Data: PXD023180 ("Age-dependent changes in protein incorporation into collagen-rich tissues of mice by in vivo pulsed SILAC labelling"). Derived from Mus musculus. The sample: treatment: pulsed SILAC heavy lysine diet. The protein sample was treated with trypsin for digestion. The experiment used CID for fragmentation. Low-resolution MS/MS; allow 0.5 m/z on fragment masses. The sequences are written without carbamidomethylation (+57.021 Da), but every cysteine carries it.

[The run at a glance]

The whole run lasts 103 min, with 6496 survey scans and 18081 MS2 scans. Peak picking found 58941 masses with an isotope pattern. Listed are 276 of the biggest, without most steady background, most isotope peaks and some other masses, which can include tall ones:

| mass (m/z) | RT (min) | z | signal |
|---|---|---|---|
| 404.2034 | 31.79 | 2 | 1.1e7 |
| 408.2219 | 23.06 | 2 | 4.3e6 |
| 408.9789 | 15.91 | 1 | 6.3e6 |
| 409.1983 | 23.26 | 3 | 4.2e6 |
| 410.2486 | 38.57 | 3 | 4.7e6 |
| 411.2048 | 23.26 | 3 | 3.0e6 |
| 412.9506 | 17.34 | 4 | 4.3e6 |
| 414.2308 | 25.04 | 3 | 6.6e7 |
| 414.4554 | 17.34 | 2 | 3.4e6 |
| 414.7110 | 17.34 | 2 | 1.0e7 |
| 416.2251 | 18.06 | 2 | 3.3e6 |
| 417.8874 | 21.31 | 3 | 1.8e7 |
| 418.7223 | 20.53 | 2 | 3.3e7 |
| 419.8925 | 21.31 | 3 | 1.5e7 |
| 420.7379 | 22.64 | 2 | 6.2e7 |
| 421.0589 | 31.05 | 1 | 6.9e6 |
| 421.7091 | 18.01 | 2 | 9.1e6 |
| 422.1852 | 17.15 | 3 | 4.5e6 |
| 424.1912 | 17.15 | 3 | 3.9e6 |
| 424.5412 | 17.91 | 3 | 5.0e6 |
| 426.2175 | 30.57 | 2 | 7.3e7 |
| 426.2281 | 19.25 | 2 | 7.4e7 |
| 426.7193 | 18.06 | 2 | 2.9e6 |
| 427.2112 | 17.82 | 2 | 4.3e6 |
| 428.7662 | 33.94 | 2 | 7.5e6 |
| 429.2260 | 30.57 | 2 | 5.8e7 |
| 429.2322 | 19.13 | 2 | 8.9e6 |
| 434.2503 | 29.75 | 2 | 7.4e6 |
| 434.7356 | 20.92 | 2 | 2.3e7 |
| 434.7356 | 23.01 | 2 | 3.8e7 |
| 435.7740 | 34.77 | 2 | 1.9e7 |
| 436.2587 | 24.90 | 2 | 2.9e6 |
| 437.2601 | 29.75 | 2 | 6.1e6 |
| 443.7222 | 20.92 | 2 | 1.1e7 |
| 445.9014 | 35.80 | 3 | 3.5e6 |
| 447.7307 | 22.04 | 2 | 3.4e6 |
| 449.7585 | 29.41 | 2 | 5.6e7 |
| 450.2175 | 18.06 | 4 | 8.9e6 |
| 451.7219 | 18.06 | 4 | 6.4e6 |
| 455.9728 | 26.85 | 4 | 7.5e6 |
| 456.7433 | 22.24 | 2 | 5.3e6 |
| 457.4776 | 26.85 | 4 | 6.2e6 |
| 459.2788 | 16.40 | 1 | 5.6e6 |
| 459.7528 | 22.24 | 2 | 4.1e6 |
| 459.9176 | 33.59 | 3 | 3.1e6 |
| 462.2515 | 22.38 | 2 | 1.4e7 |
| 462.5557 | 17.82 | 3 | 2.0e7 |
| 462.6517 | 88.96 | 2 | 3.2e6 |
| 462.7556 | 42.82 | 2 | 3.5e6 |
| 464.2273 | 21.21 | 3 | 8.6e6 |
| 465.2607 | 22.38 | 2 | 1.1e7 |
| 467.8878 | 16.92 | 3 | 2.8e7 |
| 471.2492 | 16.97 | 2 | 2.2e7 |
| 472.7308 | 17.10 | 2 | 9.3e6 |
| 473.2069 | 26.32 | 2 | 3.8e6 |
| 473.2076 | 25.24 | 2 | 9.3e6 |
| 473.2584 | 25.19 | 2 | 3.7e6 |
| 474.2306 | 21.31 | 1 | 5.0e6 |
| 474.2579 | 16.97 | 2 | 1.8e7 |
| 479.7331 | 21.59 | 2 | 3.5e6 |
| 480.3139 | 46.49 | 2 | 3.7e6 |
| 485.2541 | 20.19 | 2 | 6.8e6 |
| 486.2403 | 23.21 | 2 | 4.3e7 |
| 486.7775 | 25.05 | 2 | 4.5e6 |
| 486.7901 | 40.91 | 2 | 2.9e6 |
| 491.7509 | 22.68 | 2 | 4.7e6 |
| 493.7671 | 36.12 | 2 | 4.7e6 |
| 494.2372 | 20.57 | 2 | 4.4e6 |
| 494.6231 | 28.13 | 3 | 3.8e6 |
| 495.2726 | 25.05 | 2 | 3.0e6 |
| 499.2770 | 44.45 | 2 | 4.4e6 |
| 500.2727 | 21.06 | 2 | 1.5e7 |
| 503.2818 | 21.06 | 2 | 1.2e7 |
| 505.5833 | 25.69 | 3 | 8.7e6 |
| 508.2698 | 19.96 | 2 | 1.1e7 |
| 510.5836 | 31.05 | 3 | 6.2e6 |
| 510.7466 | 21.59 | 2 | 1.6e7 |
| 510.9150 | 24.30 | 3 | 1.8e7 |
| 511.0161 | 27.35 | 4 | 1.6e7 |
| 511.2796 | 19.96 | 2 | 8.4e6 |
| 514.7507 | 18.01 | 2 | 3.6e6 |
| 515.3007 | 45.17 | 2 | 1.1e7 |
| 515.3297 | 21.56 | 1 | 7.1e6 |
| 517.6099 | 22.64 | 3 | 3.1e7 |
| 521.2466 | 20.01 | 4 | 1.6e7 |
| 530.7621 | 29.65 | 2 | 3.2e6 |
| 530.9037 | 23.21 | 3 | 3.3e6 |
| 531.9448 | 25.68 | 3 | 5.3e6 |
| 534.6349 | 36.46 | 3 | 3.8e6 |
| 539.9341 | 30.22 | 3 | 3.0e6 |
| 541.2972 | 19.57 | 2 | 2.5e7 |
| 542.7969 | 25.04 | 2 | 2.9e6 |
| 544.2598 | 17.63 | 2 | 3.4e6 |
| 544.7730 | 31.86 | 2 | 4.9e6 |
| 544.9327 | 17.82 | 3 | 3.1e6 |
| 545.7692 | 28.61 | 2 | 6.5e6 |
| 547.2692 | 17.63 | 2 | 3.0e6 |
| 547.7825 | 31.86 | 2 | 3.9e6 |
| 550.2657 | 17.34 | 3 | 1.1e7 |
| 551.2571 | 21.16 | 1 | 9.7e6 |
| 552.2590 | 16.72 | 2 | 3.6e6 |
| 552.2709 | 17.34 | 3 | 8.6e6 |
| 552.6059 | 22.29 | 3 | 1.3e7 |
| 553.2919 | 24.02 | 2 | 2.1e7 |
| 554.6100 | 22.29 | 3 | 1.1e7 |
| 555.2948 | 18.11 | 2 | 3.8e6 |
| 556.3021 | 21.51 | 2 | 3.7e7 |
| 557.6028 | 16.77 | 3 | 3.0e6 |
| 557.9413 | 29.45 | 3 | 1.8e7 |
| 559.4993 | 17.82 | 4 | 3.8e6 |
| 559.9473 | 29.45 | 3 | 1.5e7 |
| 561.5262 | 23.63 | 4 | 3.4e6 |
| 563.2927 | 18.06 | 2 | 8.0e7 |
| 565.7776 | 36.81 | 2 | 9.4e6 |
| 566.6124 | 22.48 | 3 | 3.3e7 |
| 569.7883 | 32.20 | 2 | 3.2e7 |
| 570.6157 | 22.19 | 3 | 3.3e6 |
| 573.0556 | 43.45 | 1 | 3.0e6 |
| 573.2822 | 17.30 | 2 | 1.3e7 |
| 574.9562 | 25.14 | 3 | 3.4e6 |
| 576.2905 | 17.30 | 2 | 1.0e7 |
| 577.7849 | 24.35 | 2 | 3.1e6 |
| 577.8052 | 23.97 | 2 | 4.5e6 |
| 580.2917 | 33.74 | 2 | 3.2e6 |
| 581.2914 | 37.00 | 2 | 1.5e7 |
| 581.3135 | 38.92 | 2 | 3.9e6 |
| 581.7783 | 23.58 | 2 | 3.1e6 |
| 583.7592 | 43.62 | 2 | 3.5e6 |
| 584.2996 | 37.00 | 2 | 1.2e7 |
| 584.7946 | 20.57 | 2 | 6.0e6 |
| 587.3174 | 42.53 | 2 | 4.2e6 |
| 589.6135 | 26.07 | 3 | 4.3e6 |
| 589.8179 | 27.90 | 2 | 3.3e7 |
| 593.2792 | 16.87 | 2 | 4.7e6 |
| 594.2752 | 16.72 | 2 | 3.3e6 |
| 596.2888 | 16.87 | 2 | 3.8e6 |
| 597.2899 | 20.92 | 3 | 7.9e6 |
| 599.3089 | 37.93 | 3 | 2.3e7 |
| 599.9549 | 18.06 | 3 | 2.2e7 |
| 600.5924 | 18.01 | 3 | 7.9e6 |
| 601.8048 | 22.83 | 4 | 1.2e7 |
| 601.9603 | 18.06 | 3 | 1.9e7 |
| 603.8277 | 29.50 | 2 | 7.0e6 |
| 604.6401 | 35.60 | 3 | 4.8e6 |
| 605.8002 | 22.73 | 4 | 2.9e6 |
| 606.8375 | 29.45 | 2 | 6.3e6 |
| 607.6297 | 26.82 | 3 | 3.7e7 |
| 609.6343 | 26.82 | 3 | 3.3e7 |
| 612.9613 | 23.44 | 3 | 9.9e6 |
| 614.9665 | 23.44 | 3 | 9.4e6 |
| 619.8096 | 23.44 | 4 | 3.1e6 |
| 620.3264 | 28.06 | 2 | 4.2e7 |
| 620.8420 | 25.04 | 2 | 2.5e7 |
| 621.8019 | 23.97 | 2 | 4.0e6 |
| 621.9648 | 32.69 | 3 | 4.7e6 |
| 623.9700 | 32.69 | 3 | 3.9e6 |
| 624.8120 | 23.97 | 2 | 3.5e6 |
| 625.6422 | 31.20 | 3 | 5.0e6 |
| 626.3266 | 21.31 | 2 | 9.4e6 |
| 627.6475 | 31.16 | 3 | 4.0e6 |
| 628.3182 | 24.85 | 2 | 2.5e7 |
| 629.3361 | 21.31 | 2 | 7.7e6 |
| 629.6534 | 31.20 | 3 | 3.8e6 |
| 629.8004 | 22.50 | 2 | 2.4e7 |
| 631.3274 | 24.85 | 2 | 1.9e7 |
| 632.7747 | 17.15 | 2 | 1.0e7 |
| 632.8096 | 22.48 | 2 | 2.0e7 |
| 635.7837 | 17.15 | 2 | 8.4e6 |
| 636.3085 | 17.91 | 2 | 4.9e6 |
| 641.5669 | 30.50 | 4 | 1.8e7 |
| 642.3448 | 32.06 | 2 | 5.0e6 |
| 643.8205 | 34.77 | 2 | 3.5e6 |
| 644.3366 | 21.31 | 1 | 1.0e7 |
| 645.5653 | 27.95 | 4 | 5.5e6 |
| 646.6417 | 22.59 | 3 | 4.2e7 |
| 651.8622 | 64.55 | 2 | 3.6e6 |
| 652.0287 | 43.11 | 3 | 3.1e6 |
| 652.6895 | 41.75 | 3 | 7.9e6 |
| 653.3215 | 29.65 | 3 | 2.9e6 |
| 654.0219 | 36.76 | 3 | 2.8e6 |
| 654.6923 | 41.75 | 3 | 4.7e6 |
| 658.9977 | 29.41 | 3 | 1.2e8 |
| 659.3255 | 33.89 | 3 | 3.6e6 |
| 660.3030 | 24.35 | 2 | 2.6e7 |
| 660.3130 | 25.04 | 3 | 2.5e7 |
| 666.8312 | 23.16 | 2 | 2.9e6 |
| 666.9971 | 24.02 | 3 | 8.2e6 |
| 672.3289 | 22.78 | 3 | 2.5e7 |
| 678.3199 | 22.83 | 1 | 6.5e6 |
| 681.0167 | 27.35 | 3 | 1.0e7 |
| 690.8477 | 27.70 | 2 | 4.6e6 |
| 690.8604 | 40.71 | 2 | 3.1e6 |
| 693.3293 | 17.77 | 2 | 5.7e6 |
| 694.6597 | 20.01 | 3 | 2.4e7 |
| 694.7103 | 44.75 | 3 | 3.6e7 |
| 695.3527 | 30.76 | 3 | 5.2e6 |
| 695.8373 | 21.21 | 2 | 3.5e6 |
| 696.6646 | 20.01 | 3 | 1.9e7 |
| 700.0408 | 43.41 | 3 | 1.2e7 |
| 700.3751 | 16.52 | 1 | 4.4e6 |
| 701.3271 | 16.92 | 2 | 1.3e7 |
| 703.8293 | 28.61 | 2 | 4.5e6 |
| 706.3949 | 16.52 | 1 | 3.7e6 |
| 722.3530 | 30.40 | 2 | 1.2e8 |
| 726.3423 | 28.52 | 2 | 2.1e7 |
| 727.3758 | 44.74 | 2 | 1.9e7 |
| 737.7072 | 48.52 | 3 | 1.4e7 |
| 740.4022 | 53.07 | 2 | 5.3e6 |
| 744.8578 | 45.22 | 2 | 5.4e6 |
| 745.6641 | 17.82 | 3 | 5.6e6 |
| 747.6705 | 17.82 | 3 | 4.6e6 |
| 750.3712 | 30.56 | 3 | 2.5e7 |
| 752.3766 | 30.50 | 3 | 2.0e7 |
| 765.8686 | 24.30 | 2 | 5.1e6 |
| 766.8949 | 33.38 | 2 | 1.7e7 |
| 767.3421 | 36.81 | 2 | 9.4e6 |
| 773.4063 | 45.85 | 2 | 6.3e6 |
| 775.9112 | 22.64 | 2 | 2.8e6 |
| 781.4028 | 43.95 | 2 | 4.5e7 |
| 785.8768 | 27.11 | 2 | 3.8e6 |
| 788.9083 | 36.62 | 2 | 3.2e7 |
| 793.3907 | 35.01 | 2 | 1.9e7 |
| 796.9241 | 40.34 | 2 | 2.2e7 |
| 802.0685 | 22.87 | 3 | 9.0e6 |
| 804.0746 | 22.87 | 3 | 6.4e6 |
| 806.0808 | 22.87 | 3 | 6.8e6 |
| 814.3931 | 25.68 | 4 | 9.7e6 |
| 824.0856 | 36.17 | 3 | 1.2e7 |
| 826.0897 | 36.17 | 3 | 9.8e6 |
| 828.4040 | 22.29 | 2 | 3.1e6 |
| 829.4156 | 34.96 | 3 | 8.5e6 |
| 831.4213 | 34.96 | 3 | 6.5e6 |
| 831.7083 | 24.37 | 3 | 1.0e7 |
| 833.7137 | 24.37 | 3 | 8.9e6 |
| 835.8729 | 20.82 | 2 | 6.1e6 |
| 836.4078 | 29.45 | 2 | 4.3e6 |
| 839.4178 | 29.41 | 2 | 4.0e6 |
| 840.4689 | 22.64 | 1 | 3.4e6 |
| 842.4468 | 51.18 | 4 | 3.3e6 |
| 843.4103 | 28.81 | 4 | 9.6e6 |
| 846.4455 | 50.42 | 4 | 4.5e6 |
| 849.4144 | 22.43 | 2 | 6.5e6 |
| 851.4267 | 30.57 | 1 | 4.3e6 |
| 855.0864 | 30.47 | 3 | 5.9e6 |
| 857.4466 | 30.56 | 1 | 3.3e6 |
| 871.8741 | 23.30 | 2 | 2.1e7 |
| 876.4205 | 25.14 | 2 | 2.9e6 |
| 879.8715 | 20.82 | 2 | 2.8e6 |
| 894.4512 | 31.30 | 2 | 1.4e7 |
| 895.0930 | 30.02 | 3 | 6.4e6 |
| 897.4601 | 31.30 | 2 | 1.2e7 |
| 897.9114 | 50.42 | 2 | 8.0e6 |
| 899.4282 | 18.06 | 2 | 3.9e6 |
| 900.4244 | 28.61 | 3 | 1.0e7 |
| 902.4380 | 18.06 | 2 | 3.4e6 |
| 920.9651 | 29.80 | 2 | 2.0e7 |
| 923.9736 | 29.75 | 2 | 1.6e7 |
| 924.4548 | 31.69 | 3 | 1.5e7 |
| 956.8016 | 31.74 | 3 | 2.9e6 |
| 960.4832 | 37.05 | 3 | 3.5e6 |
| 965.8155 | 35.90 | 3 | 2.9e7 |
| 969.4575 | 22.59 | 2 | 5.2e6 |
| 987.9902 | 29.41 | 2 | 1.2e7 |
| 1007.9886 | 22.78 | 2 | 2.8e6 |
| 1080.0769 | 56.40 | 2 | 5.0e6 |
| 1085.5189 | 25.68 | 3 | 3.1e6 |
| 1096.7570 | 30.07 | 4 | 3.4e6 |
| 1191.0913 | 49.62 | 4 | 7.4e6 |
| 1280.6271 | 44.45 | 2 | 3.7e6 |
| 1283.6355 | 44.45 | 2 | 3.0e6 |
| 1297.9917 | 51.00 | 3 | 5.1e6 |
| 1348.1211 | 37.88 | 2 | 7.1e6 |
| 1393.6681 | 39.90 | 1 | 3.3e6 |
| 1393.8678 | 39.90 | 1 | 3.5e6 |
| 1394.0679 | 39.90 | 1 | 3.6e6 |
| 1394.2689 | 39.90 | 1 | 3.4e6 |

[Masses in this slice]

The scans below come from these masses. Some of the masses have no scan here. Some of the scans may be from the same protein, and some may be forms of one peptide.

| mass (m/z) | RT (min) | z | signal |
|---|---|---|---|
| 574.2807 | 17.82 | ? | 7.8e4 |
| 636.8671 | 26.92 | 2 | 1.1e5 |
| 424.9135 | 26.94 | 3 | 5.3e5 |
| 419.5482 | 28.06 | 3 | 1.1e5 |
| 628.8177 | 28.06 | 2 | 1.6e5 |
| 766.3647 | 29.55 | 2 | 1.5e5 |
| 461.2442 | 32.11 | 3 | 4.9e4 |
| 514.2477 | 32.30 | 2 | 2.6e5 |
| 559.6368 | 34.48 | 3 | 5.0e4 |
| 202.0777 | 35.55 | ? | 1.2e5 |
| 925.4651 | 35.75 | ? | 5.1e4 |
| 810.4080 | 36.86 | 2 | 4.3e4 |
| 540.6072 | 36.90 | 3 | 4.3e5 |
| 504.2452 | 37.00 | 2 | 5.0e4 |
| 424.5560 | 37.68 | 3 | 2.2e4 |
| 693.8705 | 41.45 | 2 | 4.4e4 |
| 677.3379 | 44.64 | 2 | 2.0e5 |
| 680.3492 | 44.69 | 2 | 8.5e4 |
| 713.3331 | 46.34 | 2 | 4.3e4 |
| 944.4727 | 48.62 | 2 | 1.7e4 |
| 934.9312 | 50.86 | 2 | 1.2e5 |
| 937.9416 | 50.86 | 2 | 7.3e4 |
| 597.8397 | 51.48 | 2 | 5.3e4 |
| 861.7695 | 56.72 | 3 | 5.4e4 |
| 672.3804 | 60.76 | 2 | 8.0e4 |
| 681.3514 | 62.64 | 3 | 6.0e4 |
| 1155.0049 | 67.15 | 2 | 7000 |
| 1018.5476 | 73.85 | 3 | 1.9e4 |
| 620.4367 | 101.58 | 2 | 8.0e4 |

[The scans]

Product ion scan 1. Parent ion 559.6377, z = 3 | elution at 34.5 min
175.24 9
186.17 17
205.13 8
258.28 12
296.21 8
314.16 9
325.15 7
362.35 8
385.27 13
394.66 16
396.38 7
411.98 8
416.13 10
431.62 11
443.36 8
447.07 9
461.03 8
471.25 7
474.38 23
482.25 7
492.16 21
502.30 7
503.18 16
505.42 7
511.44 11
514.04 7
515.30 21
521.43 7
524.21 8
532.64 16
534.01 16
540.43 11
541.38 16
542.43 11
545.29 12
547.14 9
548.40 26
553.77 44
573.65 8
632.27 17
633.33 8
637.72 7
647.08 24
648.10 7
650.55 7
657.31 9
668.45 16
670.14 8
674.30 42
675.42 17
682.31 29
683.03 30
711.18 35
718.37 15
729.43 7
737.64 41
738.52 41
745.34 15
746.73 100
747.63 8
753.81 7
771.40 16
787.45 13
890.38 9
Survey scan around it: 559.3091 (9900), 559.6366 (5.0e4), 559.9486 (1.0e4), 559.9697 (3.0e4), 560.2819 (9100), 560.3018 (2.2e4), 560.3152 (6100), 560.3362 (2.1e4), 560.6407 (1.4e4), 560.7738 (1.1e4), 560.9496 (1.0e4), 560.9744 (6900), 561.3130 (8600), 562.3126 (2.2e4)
Marked peaks: [(175.24, "y1"), (186.17, "b2"), (296.21, "b3-H2O"), (314.16, "b3"), (385.27, "b4"), (502.30, "b9(2+)"), (515.30, "b5-NH3"), (545.29, "y4"), (553.77, "precursor-H2O(3+)"), (573.65, "y9(2+)"), (647.08, "y10(2+)"), (657.31, "y5-NH3"), (674.30, "y5"), (675.42, "y5 isotope"), (682.31, "y11(2+)"), (737.64, "y12-H2O(2+)"), (746.73, "y12(2+)"), (787.45, "y6"), (890.38, "b8")]
Sequence: GKQAFTQ[Deamidated]QIEELKR (prob. 0.55); else GKQAFTQQ[Deamidated]IEELKR (prob. 0.45)
These differ only in where the modification sits.
From: Myosin-4 (Myh4, Q5SX39) (or a close relative)

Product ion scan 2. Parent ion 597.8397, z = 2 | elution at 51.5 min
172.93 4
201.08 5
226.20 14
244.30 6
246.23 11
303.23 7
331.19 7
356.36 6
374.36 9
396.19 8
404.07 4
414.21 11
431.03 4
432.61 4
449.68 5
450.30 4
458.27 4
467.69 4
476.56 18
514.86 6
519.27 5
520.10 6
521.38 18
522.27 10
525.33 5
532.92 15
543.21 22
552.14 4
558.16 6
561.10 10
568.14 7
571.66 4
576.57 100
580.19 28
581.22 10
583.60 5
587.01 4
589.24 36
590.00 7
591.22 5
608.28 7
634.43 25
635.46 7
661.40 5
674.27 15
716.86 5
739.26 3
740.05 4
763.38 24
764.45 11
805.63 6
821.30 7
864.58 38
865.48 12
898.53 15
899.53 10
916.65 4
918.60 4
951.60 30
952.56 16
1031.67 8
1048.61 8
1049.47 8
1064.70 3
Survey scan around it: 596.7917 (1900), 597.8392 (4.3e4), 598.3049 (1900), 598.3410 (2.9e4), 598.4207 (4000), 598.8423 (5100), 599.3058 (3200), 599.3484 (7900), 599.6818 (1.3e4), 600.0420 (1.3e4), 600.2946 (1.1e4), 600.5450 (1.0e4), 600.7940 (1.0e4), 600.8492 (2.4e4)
Marked peaks: [(226.20, "b2-H2O"), (244.30, "b2"), (246.23, "y2"), (303.23, "a3"), (331.19, "b3"), (356.36, "y3-H2O"), (374.36, "y3"), (414.21, "b4-H2O"), (476.56, "y8(2+)"), (521.38, "y4"), (532.92, "y9(2+)"), (543.21, "b5-H2O"), (589.24, "precursor-H2O(2+)"), (634.43, "y5"), (635.46, "y5 isotope"), (674.27, "b6"), (763.38, "y6"), (764.45, "y6 isotope"), (821.30, "b7"), (864.58, "y7"), (865.48, "y7 isotope"), (951.60, "y8"), (952.56, "y8 isotope"), (1031.67, "b9-NH3"), (1048.61, "b9"), (1064.70, "y9")]
Sequence: [Carbamyl]-SLSTELFKVK (prob. 0.90)
From: Myosin-4 (Myh4, Q5SX39)

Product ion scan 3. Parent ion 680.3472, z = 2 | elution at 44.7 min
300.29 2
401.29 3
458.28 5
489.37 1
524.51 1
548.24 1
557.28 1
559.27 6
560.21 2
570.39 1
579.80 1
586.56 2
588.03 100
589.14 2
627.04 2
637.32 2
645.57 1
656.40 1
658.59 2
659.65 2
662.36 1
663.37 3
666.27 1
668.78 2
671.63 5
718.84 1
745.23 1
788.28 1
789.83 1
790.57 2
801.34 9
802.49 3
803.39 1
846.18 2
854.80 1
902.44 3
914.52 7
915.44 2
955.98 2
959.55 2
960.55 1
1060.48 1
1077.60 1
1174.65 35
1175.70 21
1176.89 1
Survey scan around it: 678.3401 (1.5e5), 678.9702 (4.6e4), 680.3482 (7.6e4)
Marked peaks: [(401.29, "y3"), (458.28, "y4"), (559.27, "b5"), (560.21, "b5 isotope"), (588.03, "y10(2+)"), (801.34, "y7"), (802.49, "y7 isotope"), (902.44, "b8"), (914.52, "y8"), (915.44, "y8 isotope"), (959.55, "b9"), (960.55, "b9 isotope"), (1174.65, "y10"), (1175.70, "y10 isotope")]
Sequence: GQPYIDEVGTFK[Label:13C(6)] (prob. 0.99)
From: Myelin protein P0 (Mpz, A0A5F8MPM4)

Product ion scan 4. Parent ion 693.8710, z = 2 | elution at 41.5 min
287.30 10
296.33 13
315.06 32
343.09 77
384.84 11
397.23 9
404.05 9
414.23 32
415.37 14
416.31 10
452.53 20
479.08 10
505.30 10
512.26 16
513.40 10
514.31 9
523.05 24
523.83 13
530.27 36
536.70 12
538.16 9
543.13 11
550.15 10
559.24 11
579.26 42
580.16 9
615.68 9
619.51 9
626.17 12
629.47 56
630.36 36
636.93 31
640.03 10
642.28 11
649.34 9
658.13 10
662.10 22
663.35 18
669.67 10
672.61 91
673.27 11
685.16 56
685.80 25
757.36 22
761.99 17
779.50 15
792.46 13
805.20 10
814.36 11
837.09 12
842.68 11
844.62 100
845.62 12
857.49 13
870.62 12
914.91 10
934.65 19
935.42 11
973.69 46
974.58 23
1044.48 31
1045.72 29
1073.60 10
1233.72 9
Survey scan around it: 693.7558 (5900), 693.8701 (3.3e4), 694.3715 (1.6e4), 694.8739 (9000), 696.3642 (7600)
Marked peaks: [(315.06, "a3"), (343.09, "b3"), (414.23, "b4"), (512.26, "y4-H2O"), (523.05, "y9(2+)"), (530.27, "y4"), (543.13, "b5"), (579.26, "y10(2+)"), (629.47, "y5"), (636.93, "y11(2+)"), (685.16, "precursor-H2O(2+)"), (757.36, "y6"), (844.62, "y7"), (845.62, "y7 isotope"), (857.49, "b8"), (973.69, "y8"), (974.58, "y8 isotope"), (1044.48, "y9")]
Sequence: [Carbamyl]-ADIAESQVNKLR (prob. 0.85); else something else (prob. 0.15)
From: Myosin-4 (Myh4, Q5SX39) (or a close relative)

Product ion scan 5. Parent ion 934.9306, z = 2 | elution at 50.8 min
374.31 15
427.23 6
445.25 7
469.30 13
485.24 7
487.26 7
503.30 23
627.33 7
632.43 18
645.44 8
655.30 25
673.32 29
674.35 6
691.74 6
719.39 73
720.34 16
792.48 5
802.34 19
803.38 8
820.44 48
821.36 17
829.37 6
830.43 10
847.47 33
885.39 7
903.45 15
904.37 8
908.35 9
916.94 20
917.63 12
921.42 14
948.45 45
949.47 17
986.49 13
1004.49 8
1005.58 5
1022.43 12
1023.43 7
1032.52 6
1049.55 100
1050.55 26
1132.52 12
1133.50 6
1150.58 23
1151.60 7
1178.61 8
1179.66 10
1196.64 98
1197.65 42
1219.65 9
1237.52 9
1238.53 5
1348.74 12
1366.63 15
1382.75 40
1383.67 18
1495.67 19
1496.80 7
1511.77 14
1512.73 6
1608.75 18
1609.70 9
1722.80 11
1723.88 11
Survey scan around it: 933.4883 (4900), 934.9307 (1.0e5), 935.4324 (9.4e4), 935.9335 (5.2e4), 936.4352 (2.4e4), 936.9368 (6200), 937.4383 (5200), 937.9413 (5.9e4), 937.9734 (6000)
Marked peaks: [(374.31, "y3"), (469.30, "b4-H2O"), (485.24, "y4-H2O"), (487.26, "b4"), (503.30, "y4"), (632.43, "y5"), (645.44, "a5"), (655.30, "b5-H2O"), (673.32, "b5"), (674.35, "b5 isotope"), (691.74, "y11(2+)"), (719.39, "y6"), (720.34, "y6 isotope"), (792.48, "a6"), (802.34, "b6-H2O"), (803.38, "b6-H2O isotope"), (820.44, "b6"), (821.36, "b6 isotope"), (829.37, "y7-H2O"), (830.43, "y7-NH3"), (847.47, "y7"), (903.45, "b7-H2O"), (904.37, "b7-H2O isotope"), (921.42, "b7"), (948.45, "y8"), (949.47, "y8 isotope"), (1004.49, "b8-H2O"), (1005.58, "b8-H2O isotope"), (1022.43, "b8"), (1023.43, "b8 isotope"), (1032.52, "y9-NH3"), (1049.55, "y9"), (1050.55, "y9 isotope"), (1132.52, "b9-H2O"), (1150.58, "b9"), (1151.60, "b9 isotope"), (1178.61, "y10-H2O"), (1179.66, "y10-NH3"), (1196.64, "y10"), (1197.65, "y10 isotope"), (1219.65, "b10-H2O"), (1237.52, "b10"), (1238.53, "b10 isotope"), (1366.63, "b11"), (1382.75, "y11"), (1383.67, "y11 isotope"), (1495.67, "b12"), (1496.80, "b12 isotope"), (1511.77, "y12"), (1512.73, "y12 isotope"), (1608.75, "b13"), (1609.70, "b13 isotope"), (1722.80, "b14"), (1723.88, "b14 isotope")]
Sequence: EVEEWFTTQSEELNK (prob. 0.99)
From: Keratin, type I cuticular Ha4 (Krt34, Q9D646) (or a close relative)

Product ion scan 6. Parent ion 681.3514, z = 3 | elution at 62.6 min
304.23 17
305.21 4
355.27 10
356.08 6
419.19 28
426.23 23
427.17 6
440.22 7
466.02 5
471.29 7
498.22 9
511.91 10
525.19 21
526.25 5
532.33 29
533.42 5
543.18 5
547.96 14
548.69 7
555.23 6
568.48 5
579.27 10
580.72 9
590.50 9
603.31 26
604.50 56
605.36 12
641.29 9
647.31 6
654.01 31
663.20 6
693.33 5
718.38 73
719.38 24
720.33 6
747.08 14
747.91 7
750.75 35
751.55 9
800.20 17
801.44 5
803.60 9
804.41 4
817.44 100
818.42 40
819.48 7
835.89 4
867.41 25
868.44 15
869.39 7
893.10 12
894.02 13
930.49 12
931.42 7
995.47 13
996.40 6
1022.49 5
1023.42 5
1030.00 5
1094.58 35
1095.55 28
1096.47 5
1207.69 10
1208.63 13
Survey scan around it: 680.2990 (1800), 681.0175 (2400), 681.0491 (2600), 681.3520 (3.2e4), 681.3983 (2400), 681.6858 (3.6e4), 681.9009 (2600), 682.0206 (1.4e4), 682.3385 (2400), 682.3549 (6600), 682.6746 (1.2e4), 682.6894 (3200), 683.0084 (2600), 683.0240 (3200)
Marked peaks: [(304.23, "y2"), (419.19, "y3"), (426.23, "b4-H2O"), (466.02, "y8(2+)"), (525.19, "b5-H2O"), (532.33, "y4"), (533.42, "y4 isotope"), (543.18, "b5"), (547.96, "b10-H2O(2+)"), (579.27, "y10(2+)"), (603.31, "y5"), (604.50, "b11-H2O(2+)"), (641.29, "b6-NH3"), (654.01, "b12-H2O(2+)"), (718.38, "y6"), (719.38, "y6 isotope"), (747.08, "b14-H2O(2+)"), (750.75, "y13(2+)"), (800.20, "y14(2+)"), (803.60, "b15-H2O(2+)"), (817.44, "y7"), (818.42, "y7 isotope"), (867.41, "b8-H2O"), (893.10, "y16(2+)"), (930.49, "y8"), (931.42, "y8 isotope"), (995.47, "b9-H2O"), (996.40, "b9-H2O isotope"), (1094.58, "b10-H2O"), (1095.55, "b10-H2O isotope"), (1207.69, "b11-H2O"), (1208.63, "b11-NH3")]
Sequence: EQDAVDQVKVIVDALDER (prob. 0.99)
From: Tripartite motif-containing protein 29 (Trim29, Q8R2Q0)

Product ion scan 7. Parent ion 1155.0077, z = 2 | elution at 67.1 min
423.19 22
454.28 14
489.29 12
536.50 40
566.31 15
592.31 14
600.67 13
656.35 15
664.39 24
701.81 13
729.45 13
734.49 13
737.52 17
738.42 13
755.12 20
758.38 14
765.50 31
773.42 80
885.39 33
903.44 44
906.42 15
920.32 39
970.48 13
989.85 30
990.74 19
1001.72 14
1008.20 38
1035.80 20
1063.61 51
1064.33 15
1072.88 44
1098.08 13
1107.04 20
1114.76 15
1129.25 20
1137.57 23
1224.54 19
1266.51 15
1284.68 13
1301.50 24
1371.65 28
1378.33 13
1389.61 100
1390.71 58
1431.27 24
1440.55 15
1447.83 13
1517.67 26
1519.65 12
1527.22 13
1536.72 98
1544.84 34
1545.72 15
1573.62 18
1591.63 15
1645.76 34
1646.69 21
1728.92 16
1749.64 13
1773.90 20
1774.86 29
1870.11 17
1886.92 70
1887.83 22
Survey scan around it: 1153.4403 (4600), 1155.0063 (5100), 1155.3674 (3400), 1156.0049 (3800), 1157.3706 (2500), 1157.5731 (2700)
Marked peaks: [(423.19, "y3"), (536.50, "y4"), (656.35, "b8-H2O"), (664.39, "y5"), (765.50, "y6"), (773.42, "b9"), (903.44, "b10-NH3"), (920.32, "b10"), (1137.57, "b12-NH3 or y9-H2O"), (1284.68, "y10-H2O or b13-NH3"), (1301.50, "b13"), (1371.65, "y11-H2O"), (1389.61, "y11"), (1390.71, "y11 isotope"), (1519.65, "y12-NH3"), (1536.72, "y12"), (1544.84, "b15"), (1545.72, "b15 isotope"), (1645.76, "b16"), (1646.69, "b16 isotope"), (1749.64, "y14"), (1773.90, "b17"), (1886.92, "b18"), (1887.83, "b18 isotope")]
Sequence: AGAEGSSNVFSM[Oxidation]FDQTQIQEF (prob. 0.90)
From: Myosin regulatory light chain 11 (Myl11, P97457)

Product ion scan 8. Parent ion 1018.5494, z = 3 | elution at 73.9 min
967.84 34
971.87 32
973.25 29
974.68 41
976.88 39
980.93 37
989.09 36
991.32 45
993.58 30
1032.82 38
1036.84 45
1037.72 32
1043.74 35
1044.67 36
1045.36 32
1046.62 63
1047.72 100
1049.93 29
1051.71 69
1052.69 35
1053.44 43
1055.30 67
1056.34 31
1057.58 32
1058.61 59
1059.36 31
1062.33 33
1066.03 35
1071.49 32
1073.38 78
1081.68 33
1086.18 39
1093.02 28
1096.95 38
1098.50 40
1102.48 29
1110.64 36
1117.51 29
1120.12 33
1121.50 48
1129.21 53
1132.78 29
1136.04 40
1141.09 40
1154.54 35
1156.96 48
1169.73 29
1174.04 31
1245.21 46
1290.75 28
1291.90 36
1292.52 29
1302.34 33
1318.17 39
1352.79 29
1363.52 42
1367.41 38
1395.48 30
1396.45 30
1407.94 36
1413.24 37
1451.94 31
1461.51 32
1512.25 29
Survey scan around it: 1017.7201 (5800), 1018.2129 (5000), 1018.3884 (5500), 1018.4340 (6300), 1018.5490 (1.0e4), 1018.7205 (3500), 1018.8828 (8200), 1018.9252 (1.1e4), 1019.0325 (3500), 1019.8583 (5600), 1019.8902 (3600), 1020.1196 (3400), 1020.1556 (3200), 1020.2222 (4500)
Marked peaks: no assignments
Sequence: none found

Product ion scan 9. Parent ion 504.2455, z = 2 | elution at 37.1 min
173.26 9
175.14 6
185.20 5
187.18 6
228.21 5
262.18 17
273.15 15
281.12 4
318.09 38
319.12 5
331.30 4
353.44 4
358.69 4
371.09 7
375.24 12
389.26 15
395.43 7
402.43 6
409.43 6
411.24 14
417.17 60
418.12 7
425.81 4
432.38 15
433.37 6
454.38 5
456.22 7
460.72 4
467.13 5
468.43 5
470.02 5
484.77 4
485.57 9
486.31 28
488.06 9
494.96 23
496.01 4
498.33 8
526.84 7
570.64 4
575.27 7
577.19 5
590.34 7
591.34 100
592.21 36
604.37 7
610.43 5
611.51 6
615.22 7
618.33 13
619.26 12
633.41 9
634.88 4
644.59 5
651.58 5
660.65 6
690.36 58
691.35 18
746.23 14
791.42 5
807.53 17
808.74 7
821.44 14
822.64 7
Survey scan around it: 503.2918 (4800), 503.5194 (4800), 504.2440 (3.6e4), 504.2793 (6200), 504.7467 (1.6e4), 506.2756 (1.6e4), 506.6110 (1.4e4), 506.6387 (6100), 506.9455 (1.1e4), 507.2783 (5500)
Marked peaks: [(175.14, "y1"), (187.18, "b2"), (262.18, "y2"), (318.09, "b3"), (375.24, "y3"), (411.24, "y7(2+)"), (417.17, "b4"), (418.12, "b4 isotope"), (486.31, "y4-H2O"), (591.34, "y5"), (592.21, "y5 isotope"), (615.22, "b6-H2O"), (633.41, "b6"), (690.36, "y6"), (691.35, "y6 isotope"), (746.23, "b7"), (821.44, "y7")]
Sequence: DAMVSQ[Deamidated]LSR (prob. 0.90)
From: Myosin-4 (Myh4, Q5SX39)

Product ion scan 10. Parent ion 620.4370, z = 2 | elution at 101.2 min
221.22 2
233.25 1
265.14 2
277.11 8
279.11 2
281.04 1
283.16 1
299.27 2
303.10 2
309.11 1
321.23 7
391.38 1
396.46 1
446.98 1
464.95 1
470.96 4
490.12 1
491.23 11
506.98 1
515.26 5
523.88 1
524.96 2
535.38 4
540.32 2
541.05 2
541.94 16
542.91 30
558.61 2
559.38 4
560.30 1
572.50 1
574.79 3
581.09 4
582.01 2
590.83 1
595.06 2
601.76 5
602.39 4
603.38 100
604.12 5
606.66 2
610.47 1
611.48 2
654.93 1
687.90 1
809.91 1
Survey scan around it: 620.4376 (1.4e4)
Marked peaks: no assignments
Sequence: not identified

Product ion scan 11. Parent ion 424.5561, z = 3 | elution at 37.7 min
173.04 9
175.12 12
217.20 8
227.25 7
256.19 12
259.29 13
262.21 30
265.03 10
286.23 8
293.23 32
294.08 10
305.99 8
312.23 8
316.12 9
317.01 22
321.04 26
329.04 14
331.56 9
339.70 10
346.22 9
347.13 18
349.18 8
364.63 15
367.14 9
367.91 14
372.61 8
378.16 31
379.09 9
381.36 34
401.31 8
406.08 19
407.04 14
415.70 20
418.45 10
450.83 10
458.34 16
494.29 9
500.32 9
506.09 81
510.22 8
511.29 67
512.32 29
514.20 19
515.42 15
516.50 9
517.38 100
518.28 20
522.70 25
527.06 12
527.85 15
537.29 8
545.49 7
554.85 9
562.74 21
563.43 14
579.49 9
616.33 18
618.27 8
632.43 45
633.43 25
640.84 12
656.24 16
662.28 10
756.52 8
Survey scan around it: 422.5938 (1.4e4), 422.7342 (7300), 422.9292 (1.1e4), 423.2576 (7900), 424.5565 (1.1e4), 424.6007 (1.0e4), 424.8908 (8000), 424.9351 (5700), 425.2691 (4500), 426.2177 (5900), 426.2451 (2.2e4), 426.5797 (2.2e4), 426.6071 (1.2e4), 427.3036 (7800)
Marked peaks: no assignments
Sequence: no reliable match

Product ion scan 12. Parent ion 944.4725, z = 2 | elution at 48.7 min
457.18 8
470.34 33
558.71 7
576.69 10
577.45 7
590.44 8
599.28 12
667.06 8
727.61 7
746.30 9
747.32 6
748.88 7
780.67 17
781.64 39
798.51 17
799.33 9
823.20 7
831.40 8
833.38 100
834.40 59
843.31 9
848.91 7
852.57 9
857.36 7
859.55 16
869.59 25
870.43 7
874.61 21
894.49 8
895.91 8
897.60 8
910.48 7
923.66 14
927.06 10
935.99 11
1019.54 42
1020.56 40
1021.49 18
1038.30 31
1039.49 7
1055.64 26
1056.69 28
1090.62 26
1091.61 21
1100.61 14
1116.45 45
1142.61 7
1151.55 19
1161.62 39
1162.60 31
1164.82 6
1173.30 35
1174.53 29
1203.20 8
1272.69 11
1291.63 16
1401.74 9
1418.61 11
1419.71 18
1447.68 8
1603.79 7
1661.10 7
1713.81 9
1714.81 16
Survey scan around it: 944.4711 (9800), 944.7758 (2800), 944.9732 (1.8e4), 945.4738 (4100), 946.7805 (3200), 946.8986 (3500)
Marked peaks: [(470.34, "y4"), (599.28, "y5"), (727.61, "b8"), (746.30, "y6"), (798.51, "b9"), (799.33, "b9 isotope"), (833.38, "y7"), (834.40, "y7 isotope"), (852.57, "b10-NH3"), (869.59, "b10"), (870.43, "b10 isotope"), (1019.54, "y8"), (1055.64, "b11"), (1090.62, "y9"), (1091.61, "y9 isotope"), (1142.61, "b12"), (1161.62, "y10"), (1162.60, "y10 isotope"), (1272.69, "b13-NH3"), (1401.74, "b14-NH3"), (1418.61, "b14"), (1603.79, "y15"), (1713.81, "b17"), (1714.81, "y16-NH3")]
Sequence: GVQGASNLAAWSM[Oxidation]EPVVR (prob. 0.99)
From: Perilipin-1 (Plin1, Q8CGN5)

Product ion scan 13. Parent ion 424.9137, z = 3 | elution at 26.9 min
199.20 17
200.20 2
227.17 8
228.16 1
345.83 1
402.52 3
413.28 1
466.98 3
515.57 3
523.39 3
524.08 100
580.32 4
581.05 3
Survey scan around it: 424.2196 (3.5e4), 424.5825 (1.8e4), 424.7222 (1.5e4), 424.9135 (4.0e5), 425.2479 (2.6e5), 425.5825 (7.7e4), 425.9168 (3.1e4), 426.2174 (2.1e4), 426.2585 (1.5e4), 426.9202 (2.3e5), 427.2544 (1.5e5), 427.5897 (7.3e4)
Marked peaks: [(199.20, "a2"), (227.17, "b2"), (402.52, "y7(2+)"), (466.98, "y8(2+)"), (524.08, "y9(2+)"), (580.32, "y10(2+)")]
Sequence: LINELSTQKAR (prob. 0.99)
From: Myosin-4 (Myh4, Q5SX39)

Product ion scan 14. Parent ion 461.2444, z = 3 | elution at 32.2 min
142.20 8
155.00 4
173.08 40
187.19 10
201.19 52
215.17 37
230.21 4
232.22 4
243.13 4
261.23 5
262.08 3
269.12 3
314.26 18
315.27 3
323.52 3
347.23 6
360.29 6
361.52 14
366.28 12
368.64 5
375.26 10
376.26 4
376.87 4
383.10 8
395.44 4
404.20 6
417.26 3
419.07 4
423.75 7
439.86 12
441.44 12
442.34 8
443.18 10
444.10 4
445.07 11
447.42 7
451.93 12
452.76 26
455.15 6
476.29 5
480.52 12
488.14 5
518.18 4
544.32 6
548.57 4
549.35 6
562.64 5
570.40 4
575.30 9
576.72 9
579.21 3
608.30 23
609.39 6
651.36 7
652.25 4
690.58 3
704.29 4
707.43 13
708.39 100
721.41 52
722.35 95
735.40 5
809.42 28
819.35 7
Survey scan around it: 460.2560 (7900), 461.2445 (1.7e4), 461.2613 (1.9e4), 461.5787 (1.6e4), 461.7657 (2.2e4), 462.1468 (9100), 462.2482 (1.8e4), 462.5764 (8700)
Marked peaks: [(173.08, "b1"), (366.28, "y6(2+) or y9(3+)"), (375.26, "y3"), (376.26, "y3 isotope"), (383.10, "b6(2+)"), (423.75, "y7(2+)"), (480.52, "y8(2+)"), (651.36, "b5")]
Sequence: [Carbamyl]-ELHLDNNKLSR (prob. 0.30); else something else (prob. 0.70)
From: Biglycan (Bgn, P28653), if the peptide is right

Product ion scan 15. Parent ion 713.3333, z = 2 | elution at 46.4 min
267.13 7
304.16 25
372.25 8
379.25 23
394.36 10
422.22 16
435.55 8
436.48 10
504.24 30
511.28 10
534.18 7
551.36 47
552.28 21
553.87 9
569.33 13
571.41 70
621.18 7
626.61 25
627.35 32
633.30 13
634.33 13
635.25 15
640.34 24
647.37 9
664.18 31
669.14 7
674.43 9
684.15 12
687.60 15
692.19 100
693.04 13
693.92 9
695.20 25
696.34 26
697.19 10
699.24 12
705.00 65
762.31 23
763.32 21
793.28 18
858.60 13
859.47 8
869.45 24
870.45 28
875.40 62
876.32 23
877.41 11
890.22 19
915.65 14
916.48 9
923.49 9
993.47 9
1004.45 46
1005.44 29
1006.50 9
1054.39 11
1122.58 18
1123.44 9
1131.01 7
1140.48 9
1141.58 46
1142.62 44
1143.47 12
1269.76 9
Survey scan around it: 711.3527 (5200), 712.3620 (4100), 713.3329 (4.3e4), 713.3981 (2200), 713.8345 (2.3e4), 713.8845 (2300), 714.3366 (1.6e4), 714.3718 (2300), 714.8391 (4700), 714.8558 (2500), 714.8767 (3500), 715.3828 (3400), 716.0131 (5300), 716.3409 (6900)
Marked peaks: [(267.13, "b2-H2O"), (304.16, "y2"), (394.36, "a3"), (422.22, "b3"), (504.24, "y4"), (534.18, "b4-NH3"), (551.36, "b4"), (552.28, "b4 isotope"), (571.41, "y9(2+)"), (633.30, "y5"), (635.25, "y10(2+)"), (647.37, "b5-NH3"), (762.31, "y6"), (793.28, "b6"), (875.40, "y7"), (876.32, "y7 isotope"), (993.47, "b8"), (1004.45, "y8"), (1005.44, "y8 isotope"), (1122.58, "b9"), (1123.44, "b9 isotope"), (1141.58, "y9")]
Sequence: [Carbamyl]-IQHELEEAEER (prob. 0.45); else [Carbamyl]-LQHELEEAEER (prob. 0.45)
The sequence fits with Ile and with Leu.
From: Myosin-4 (Myh4, Q5SX39) (or a close relative)

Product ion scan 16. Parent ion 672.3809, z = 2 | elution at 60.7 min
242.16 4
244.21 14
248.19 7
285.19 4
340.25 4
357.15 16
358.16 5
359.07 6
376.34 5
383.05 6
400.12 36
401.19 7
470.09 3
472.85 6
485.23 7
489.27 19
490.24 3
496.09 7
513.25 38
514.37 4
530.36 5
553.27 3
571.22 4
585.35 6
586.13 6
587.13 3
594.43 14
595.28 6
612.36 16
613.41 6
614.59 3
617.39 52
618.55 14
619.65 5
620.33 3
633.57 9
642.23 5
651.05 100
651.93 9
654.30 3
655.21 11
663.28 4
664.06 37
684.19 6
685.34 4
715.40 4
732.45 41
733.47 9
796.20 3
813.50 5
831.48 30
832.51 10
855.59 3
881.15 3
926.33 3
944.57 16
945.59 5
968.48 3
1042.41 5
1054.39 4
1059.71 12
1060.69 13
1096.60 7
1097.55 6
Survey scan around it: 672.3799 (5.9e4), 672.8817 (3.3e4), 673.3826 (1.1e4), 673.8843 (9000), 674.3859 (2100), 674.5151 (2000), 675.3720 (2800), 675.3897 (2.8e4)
Marked peaks: [(248.19, "y2"), (285.19, "b2"), (376.34, "y3"), (400.12, "b3"), (401.19, "b3 isotope"), (472.85, "y8(2+)"), (485.23, "a4"), (489.27, "y4"), (490.24, "y4 isotope"), (513.25, "b4"), (514.37, "b4 isotope"), (530.36, "y9(2+)"), (594.43, "y10(2+) or b5-H2O"), (612.36, "b5"), (613.41, "b5 isotope"), (617.39, "y5"), (618.55, "y5 isotope"), (715.40, "y6-NH3"), (732.45, "y6"), (733.47, "y6 isotope"), (813.50, "y7-H2O"), (831.48, "y7"), (832.51, "y7 isotope"), (855.59, "b7"), (944.57, "y8"), (945.59, "y8 isotope"), (968.48, "b8"), (1059.71, "y9"), (1096.60, "b9")]
Sequence: [Carbamyl]-LQDLVDKLQTK (prob. 0.90)
From: Myosin-4 (Myh4, Q5SX39)

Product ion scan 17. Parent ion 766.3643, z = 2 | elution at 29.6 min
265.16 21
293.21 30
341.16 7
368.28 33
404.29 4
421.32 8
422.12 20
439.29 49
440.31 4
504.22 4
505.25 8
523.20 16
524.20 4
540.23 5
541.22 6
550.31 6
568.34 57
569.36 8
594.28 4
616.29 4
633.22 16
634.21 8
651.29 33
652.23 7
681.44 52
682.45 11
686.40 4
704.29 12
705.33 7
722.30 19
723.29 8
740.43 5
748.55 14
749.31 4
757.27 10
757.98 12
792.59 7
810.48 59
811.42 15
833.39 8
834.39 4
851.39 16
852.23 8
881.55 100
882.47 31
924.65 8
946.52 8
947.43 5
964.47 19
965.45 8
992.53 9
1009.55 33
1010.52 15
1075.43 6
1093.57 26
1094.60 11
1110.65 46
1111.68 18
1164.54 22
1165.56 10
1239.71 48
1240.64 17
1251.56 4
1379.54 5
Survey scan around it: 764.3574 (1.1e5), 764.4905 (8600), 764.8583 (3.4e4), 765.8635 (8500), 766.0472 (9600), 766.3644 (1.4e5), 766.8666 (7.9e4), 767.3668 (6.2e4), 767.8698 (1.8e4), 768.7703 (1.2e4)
Marked peaks: [(265.16, "a2"), (293.21, "b2"), (341.16, "y6(2+)"), (368.28, "y3"), (404.29, "b3-H2O"), (421.32, "y4-H2O"), (422.12, "b3"), (439.29, "y4"), (440.31, "y4 isotope"), (505.25, "b4-H2O"), (523.20, "b4"), (524.20, "b4 isotope"), (550.31, "y5-H2O"), (568.34, "y5"), (569.36, "y5 isotope"), (633.22, "b5-H2O"), (651.29, "b5"), (652.23, "b5 isotope"), (681.44, "y6"), (682.45, "y6 isotope"), (704.29, "b6-H2O"), (722.30, "b6"), (723.29, "b6 isotope"), (757.27, "precursor-H2O(2+)"), (792.59, "y7-H2O"), (810.48, "y7"), (811.42, "y7 isotope"), (833.39, "b7-H2O"), (851.39, "b7"), (852.23, "b7 isotope"), (881.55, "y8"), (882.47, "y8 isotope"), (946.52, "b8-H2O"), (964.47, "b8"), (965.45, "b8 isotope"), (992.53, "y9-NH3"), (1009.55, "y9"), (1010.52, "y9 isotope"), (1075.43, "b9-H2O"), (1093.57, "b9 or y10-NH3"), (1110.65, "y10"), (1111.68, "y10 isotope"), (1164.54, "b10"), (1165.56, "b10 isotope"), (1239.71, "y11"), (1240.64, "y11 isotope"), (1251.56, "b11"), (1379.54, "b12")]
Sequence: YEETQAELEASQK[Label:13C(6)] (prob. 0.99)
From: Myosin-4 (Myh4, Q5SX39)

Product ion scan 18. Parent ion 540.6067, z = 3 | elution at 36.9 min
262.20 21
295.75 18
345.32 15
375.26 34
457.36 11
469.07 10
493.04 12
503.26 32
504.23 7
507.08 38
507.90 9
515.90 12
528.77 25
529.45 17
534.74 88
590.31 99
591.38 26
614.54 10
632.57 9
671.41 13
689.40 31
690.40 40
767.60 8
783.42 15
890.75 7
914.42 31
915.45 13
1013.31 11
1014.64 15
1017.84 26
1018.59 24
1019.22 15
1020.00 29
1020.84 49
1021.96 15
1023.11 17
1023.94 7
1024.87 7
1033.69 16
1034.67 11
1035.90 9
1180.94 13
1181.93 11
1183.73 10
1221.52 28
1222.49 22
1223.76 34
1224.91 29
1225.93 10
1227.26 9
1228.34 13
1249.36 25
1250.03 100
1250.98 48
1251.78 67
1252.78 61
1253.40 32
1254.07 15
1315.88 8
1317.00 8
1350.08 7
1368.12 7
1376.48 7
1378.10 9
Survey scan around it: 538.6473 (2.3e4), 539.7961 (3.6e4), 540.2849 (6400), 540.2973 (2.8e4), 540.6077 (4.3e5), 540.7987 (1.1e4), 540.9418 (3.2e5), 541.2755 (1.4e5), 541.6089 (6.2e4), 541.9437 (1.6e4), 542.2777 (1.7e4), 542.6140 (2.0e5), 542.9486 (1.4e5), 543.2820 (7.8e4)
Marked peaks: [(262.20, "y2"), (295.75, "y5(2+)"), (345.32, "y6(2+)"), (375.26, "y3"), (457.36, "b8-H2O(2+)"), (503.26, "y4"), (504.23, "y4 isotope"), (515.90, "b9(2+)"), (534.74, "precursor-H2O(3+)"), (590.31, "y5"), (591.38, "y5 isotope"), (632.57, "y11(2+)"), (689.40, "y6")]
Sequence: QLDEKDAMVSQLSR (prob. 0.99)
From: Myosin-4 (Myh4, Q5SX39)

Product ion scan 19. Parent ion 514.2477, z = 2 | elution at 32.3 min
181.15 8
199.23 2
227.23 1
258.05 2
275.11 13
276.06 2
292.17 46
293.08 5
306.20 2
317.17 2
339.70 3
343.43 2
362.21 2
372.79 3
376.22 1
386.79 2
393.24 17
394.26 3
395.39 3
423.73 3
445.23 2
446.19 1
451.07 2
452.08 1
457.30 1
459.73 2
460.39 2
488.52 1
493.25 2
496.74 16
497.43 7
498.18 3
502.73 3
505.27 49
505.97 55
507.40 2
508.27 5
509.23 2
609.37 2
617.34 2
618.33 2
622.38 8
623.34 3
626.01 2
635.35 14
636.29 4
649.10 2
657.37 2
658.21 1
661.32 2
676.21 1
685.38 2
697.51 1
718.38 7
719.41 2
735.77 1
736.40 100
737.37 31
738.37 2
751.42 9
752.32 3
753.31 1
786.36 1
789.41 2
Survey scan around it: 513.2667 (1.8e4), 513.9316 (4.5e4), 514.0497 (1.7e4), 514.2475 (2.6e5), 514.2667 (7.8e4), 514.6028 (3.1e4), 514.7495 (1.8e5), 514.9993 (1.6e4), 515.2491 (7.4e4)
Marked peaks: [(275.11, "b2-NH3"), (292.17, "b2"), (306.20, "y2"), (393.24, "y3 or b3"), (505.27, "precursor-H2O(2+)"), (635.35, "y5 or b5"), (718.38, "y6-H2O"), (736.40, "y6"), (737.37, "y6 isotope")]
Sequence: YQTELSMR (prob. 0.99)
From: Keratin, type I cuticular Ha4 (Krt34, Q9D646) (or a close relative)

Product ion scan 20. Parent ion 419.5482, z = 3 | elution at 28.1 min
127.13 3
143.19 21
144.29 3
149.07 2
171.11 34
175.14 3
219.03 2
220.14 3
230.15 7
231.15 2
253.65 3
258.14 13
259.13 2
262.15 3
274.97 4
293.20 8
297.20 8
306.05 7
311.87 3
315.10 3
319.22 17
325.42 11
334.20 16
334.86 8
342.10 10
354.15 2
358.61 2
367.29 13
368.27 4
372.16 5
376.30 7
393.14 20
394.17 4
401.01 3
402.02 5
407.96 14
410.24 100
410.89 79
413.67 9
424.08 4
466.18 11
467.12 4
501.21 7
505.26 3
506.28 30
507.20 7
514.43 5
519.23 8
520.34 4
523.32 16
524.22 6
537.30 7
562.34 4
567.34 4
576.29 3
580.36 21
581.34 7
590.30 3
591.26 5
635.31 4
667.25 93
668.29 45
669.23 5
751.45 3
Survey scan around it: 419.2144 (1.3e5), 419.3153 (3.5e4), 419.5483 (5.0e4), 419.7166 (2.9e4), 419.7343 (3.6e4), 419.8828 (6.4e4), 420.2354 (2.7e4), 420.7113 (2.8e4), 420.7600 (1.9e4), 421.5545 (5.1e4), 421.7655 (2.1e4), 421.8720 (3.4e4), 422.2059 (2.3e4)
Marked peaks: [(175.14, "y1"), (230.15, "b2"), (306.05, "y2"), (367.29, "b6-H2O(2+)"), (393.14, "y3 or b3"), (413.67, "precursor-H2O(3+)"), (506.28, "y4"), (507.20, "y4 isotope"), (635.31, "y5"), (751.45, "b6")]
Sequence: TKYQTELSMR (prob. 0.90)
From: Keratin, type I cuticular Ha4 (Krt34, Q9D646) (or a close relative)

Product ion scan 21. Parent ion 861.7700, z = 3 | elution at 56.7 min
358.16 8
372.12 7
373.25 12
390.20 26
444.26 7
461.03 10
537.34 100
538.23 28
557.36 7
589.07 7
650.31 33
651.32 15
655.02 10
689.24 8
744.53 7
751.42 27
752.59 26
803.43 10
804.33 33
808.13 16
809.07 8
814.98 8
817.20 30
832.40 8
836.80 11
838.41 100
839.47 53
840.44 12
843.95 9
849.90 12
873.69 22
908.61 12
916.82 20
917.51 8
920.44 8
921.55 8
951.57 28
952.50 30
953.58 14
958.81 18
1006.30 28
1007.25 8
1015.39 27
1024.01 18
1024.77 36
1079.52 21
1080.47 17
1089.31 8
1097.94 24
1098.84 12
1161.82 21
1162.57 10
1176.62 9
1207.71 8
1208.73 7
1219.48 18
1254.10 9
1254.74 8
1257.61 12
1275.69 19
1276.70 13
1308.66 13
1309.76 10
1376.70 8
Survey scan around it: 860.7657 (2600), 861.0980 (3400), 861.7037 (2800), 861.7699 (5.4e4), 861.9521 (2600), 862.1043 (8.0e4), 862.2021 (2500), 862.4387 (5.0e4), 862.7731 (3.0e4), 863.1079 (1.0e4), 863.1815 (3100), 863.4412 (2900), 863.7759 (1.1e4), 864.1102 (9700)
Marked peaks: [(372.12, "y3-H2O"), (390.20, "y3"), (537.34, "y4"), (538.23, "y4 isotope"), (557.36, "b5"), (589.07, "b10(2+)"), (650.31, "y5"), (651.32, "y5 isotope"), (655.02, "y11(2+)"), (751.42, "y6"), (803.43, "y14-H2O(2+)"), (808.13, "b14-H2O(2+)"), (817.20, "b14(2+)"), (832.40, "b7"), (838.41, "y7"), (839.47, "y7 isotope"), (873.69, "b15(2+)"), (916.82, "b16(2+)"), (951.57, "y8"), (1024.01, "b18(2+)"), (1079.52, "y9"), (1080.47, "y9 isotope"), (1161.82, "b20(2+)"), (1176.62, "b10"), (1207.71, "y10"), (1208.73, "y10 isotope"), (1257.61, "b11-H2O"), (1275.69, "b11"), (1276.70, "b11 isotope"), (1308.66, "y11"), (1309.76, "y11 isotope"), (1376.70, "b12")]
Sequence: EAVEQFQKTDVTQQLSTLFQDK (prob. 0.99)
From: Apolipoprotein A-IV (Apoa4, P06728)

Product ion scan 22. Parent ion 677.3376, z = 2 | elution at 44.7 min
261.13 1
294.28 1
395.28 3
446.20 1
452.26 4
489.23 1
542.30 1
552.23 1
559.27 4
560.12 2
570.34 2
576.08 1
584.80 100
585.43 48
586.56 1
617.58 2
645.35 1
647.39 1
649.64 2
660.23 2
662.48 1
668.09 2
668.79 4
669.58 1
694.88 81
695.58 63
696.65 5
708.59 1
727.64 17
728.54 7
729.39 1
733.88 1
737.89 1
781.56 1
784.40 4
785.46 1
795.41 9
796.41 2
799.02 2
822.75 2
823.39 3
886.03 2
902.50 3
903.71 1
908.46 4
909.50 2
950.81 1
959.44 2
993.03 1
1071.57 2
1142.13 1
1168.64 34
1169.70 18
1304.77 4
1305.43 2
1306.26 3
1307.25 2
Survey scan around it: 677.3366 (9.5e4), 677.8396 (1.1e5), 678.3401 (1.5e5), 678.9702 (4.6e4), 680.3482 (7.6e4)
Relative to scan 3, this peptide measures about 6.02 Da lighter. Shared peaks include that scan's b5 and b8. Moved by the same mass: scan 3's y3 to 395.28, y4 to 452.26, y7 to 795.41, y8 to 908.46, y10 to 1168.64.
Marked peaks: [(395.28, "y3"), (452.26, "y4"), (559.27, "b5"), (560.12, "b5 isotope"), (584.80, "y10(2+)"), (795.41, "y7"), (796.41, "y7 isotope"), (902.50, "b8"), (908.46, "y8"), (909.50, "y8 isotope"), (1168.64, "y10"), (1169.70, "y10 isotope")]
Sequence: GQPYIDEVGTFK (prob. 0.99)
From: Myelin protein P0 (Mpz, A0A5F8MPM4)

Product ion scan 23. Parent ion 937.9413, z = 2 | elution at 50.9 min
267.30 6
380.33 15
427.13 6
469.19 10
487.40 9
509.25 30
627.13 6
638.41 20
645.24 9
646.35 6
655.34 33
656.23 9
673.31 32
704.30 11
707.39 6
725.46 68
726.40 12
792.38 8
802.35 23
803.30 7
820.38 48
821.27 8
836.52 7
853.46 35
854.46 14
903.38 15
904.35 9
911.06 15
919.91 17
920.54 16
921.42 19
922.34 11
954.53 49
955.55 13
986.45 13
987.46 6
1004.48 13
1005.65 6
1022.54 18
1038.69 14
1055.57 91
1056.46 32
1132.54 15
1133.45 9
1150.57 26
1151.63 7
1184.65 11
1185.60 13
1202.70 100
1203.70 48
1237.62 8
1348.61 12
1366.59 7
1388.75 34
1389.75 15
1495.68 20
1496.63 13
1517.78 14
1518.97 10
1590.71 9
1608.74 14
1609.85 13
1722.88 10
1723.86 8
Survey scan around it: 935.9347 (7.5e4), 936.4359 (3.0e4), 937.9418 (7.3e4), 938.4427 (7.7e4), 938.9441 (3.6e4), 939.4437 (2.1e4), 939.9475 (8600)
Compared with scan 5, the neutral mass is about 6.02 Da heavier. Shared peaks include scan 5's b7, b8, b9, b10, b11, b12, b13 and b14. Shifted by that mass: scan 5's y3 to 380.33, y4 to 509.25, y5 to 638.41, y6 to 725.46, y7 to 853.46.
Marked peaks: [(267.30, "y2"), (380.33, "y3"), (427.13, "y7(2+)"), (469.19, "b4-H2O"), (487.40, "b4"), (509.25, "y4"), (638.41, "y5"), (655.34, "b5-H2O"), (656.23, "b5-H2O isotope"), (673.31, "b5"), (707.39, "y6-H2O"), (725.46, "y6"), (726.40, "y6 isotope"), (792.38, "a6"), (802.35, "b6-H2O"), (803.30, "b6-H2O isotope"), (820.38, "b6"), (821.27, "b6 isotope"), (836.52, "y7-NH3"), (853.46, "y7"), (854.46, "y7 isotope"), (903.38, "b7-H2O"), (904.35, "b7-H2O isotope"), (921.42, "b7"), (922.34, "b7 isotope"), (954.53, "y8"), (955.55, "y8 isotope"), (1004.48, "b8-H2O"), (1005.65, "b8-H2O isotope"), (1022.54, "b8"), (1055.57, "y9"), (1056.46, "y9 isotope"), (1132.54, "b9-H2O"), (1133.45, "b9-H2O isotope"), (1150.57, "b9"), (1151.63, "b9 isotope"), (1184.65, "y10-H2O"), (1185.60, "y10-NH3"), (1202.70, "y10"), (1203.70, "y10 isotope"), (1237.62, "b10"), (1348.61, "b11-H2O"), (1366.59, "b11"), (1388.75, "y11"), (1389.75, "y11 isotope"), (1495.68, "b12"), (1496.63, "b12 isotope"), (1517.78, "y12"), (1518.97, "y12 isotope"), (1590.71, "b13-H2O"), (1608.74, "b13"), (1609.85, "b13 isotope"), (1722.88, "b14"), (1723.86, "b14 isotope")]
Sequence: EVEEWFTTQSEELNK[Label:13C(6)] (prob. 0.99)
From: Keratin, type I cuticular Ha4 (Krt34, Q9D646) (or a close relative)

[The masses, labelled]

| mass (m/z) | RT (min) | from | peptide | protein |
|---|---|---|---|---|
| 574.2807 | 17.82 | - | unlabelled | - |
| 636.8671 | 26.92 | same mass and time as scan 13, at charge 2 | LINELSTQKAR | Myh4 |
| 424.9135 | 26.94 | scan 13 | LINELSTQKAR | Myh4 |
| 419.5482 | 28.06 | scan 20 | TKYQTELSMR | Krt34 (or a close relative) |
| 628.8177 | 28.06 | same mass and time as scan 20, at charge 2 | TKYQTELSMR | Krt34 (or a close relative) |
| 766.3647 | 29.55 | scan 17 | YEETQAELEASQK[Label:13C(6)] | Myh4 |
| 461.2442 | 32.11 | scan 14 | [Carbamyl]-ELHLDNNKLSR (only a guess) | Bgn, if the peptide is right |
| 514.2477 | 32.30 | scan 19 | YQTELSMR | Krt34 (or a close relative) |
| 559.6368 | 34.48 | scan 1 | GKQAFTQ[Deamidated]QIEELKR (site uncertain) | Myh4 (or a close relative) |
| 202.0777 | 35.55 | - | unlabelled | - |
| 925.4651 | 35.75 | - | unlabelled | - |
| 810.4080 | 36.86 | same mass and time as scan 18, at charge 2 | QLDEKDAMVSQLSR | Myh4 |
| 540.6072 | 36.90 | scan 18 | QLDEKDAMVSQLSR | Myh4 |
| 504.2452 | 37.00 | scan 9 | DAMVSQ[Deamidated]LSR | Myh4 |
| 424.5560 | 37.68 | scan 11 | unlabelled | - |
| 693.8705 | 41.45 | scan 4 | [Carbamyl]-ADIAESQVNKLR | Myh4 (or a close relative) |
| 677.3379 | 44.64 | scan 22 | GQPYIDEVGTFK | Mpz |
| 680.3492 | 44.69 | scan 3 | GQPYIDEVGTFK[Label:13C(6)] | Mpz |
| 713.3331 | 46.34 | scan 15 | [Carbamyl]-IQHELEEAEER (I or L uncertain) | Myh4 (or a close relative) |
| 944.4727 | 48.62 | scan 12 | GVQGASNLAAWSM[Oxidation]EPVVR | Plin1 |
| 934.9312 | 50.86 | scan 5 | EVEEWFTTQSEELNK | Krt34 (or a close relative) |
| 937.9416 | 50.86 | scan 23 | EVEEWFTTQSEELNK[Label:13C(6)] | Krt34 (or a close relative) |
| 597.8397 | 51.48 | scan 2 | [Carbamyl]-SLSTELFKVK | Myh4 |
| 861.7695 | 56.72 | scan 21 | EAVEQFQKTDVTQQLSTLFQDK | Apoa4 |
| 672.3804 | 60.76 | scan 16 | [Carbamyl]-LQDLVDKLQTK | Myh4 |
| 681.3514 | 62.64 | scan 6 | EQDAVDQVKVIVDALDER | Trim29 |
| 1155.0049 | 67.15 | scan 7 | AGAEGSSNVFSM[Oxidation]FDQTQIQEF | Myl11 |
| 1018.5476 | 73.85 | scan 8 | unlabelled | - |
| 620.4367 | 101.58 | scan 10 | unlabelled | - |

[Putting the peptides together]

- Scans 1, 2, 4, 9, 13, 15, 16, 17 and 18: 9 peptides of Myosin-4 (Myh4, Q5SX39). These scans cover residues 1273-1283, 1294-1321, 1464-1476, 1480-1489, 1868-1878 and 1903-1925 of its 1939 residues. 3 of the peptides could also come from a close relative.
- Scans 5, 19, 20 and 23: 3 peptides of Keratin, type I cuticular Ha4 (Krt34, Q9D646). These scans cover residues 143-152 and 242-256 of its 392 residues.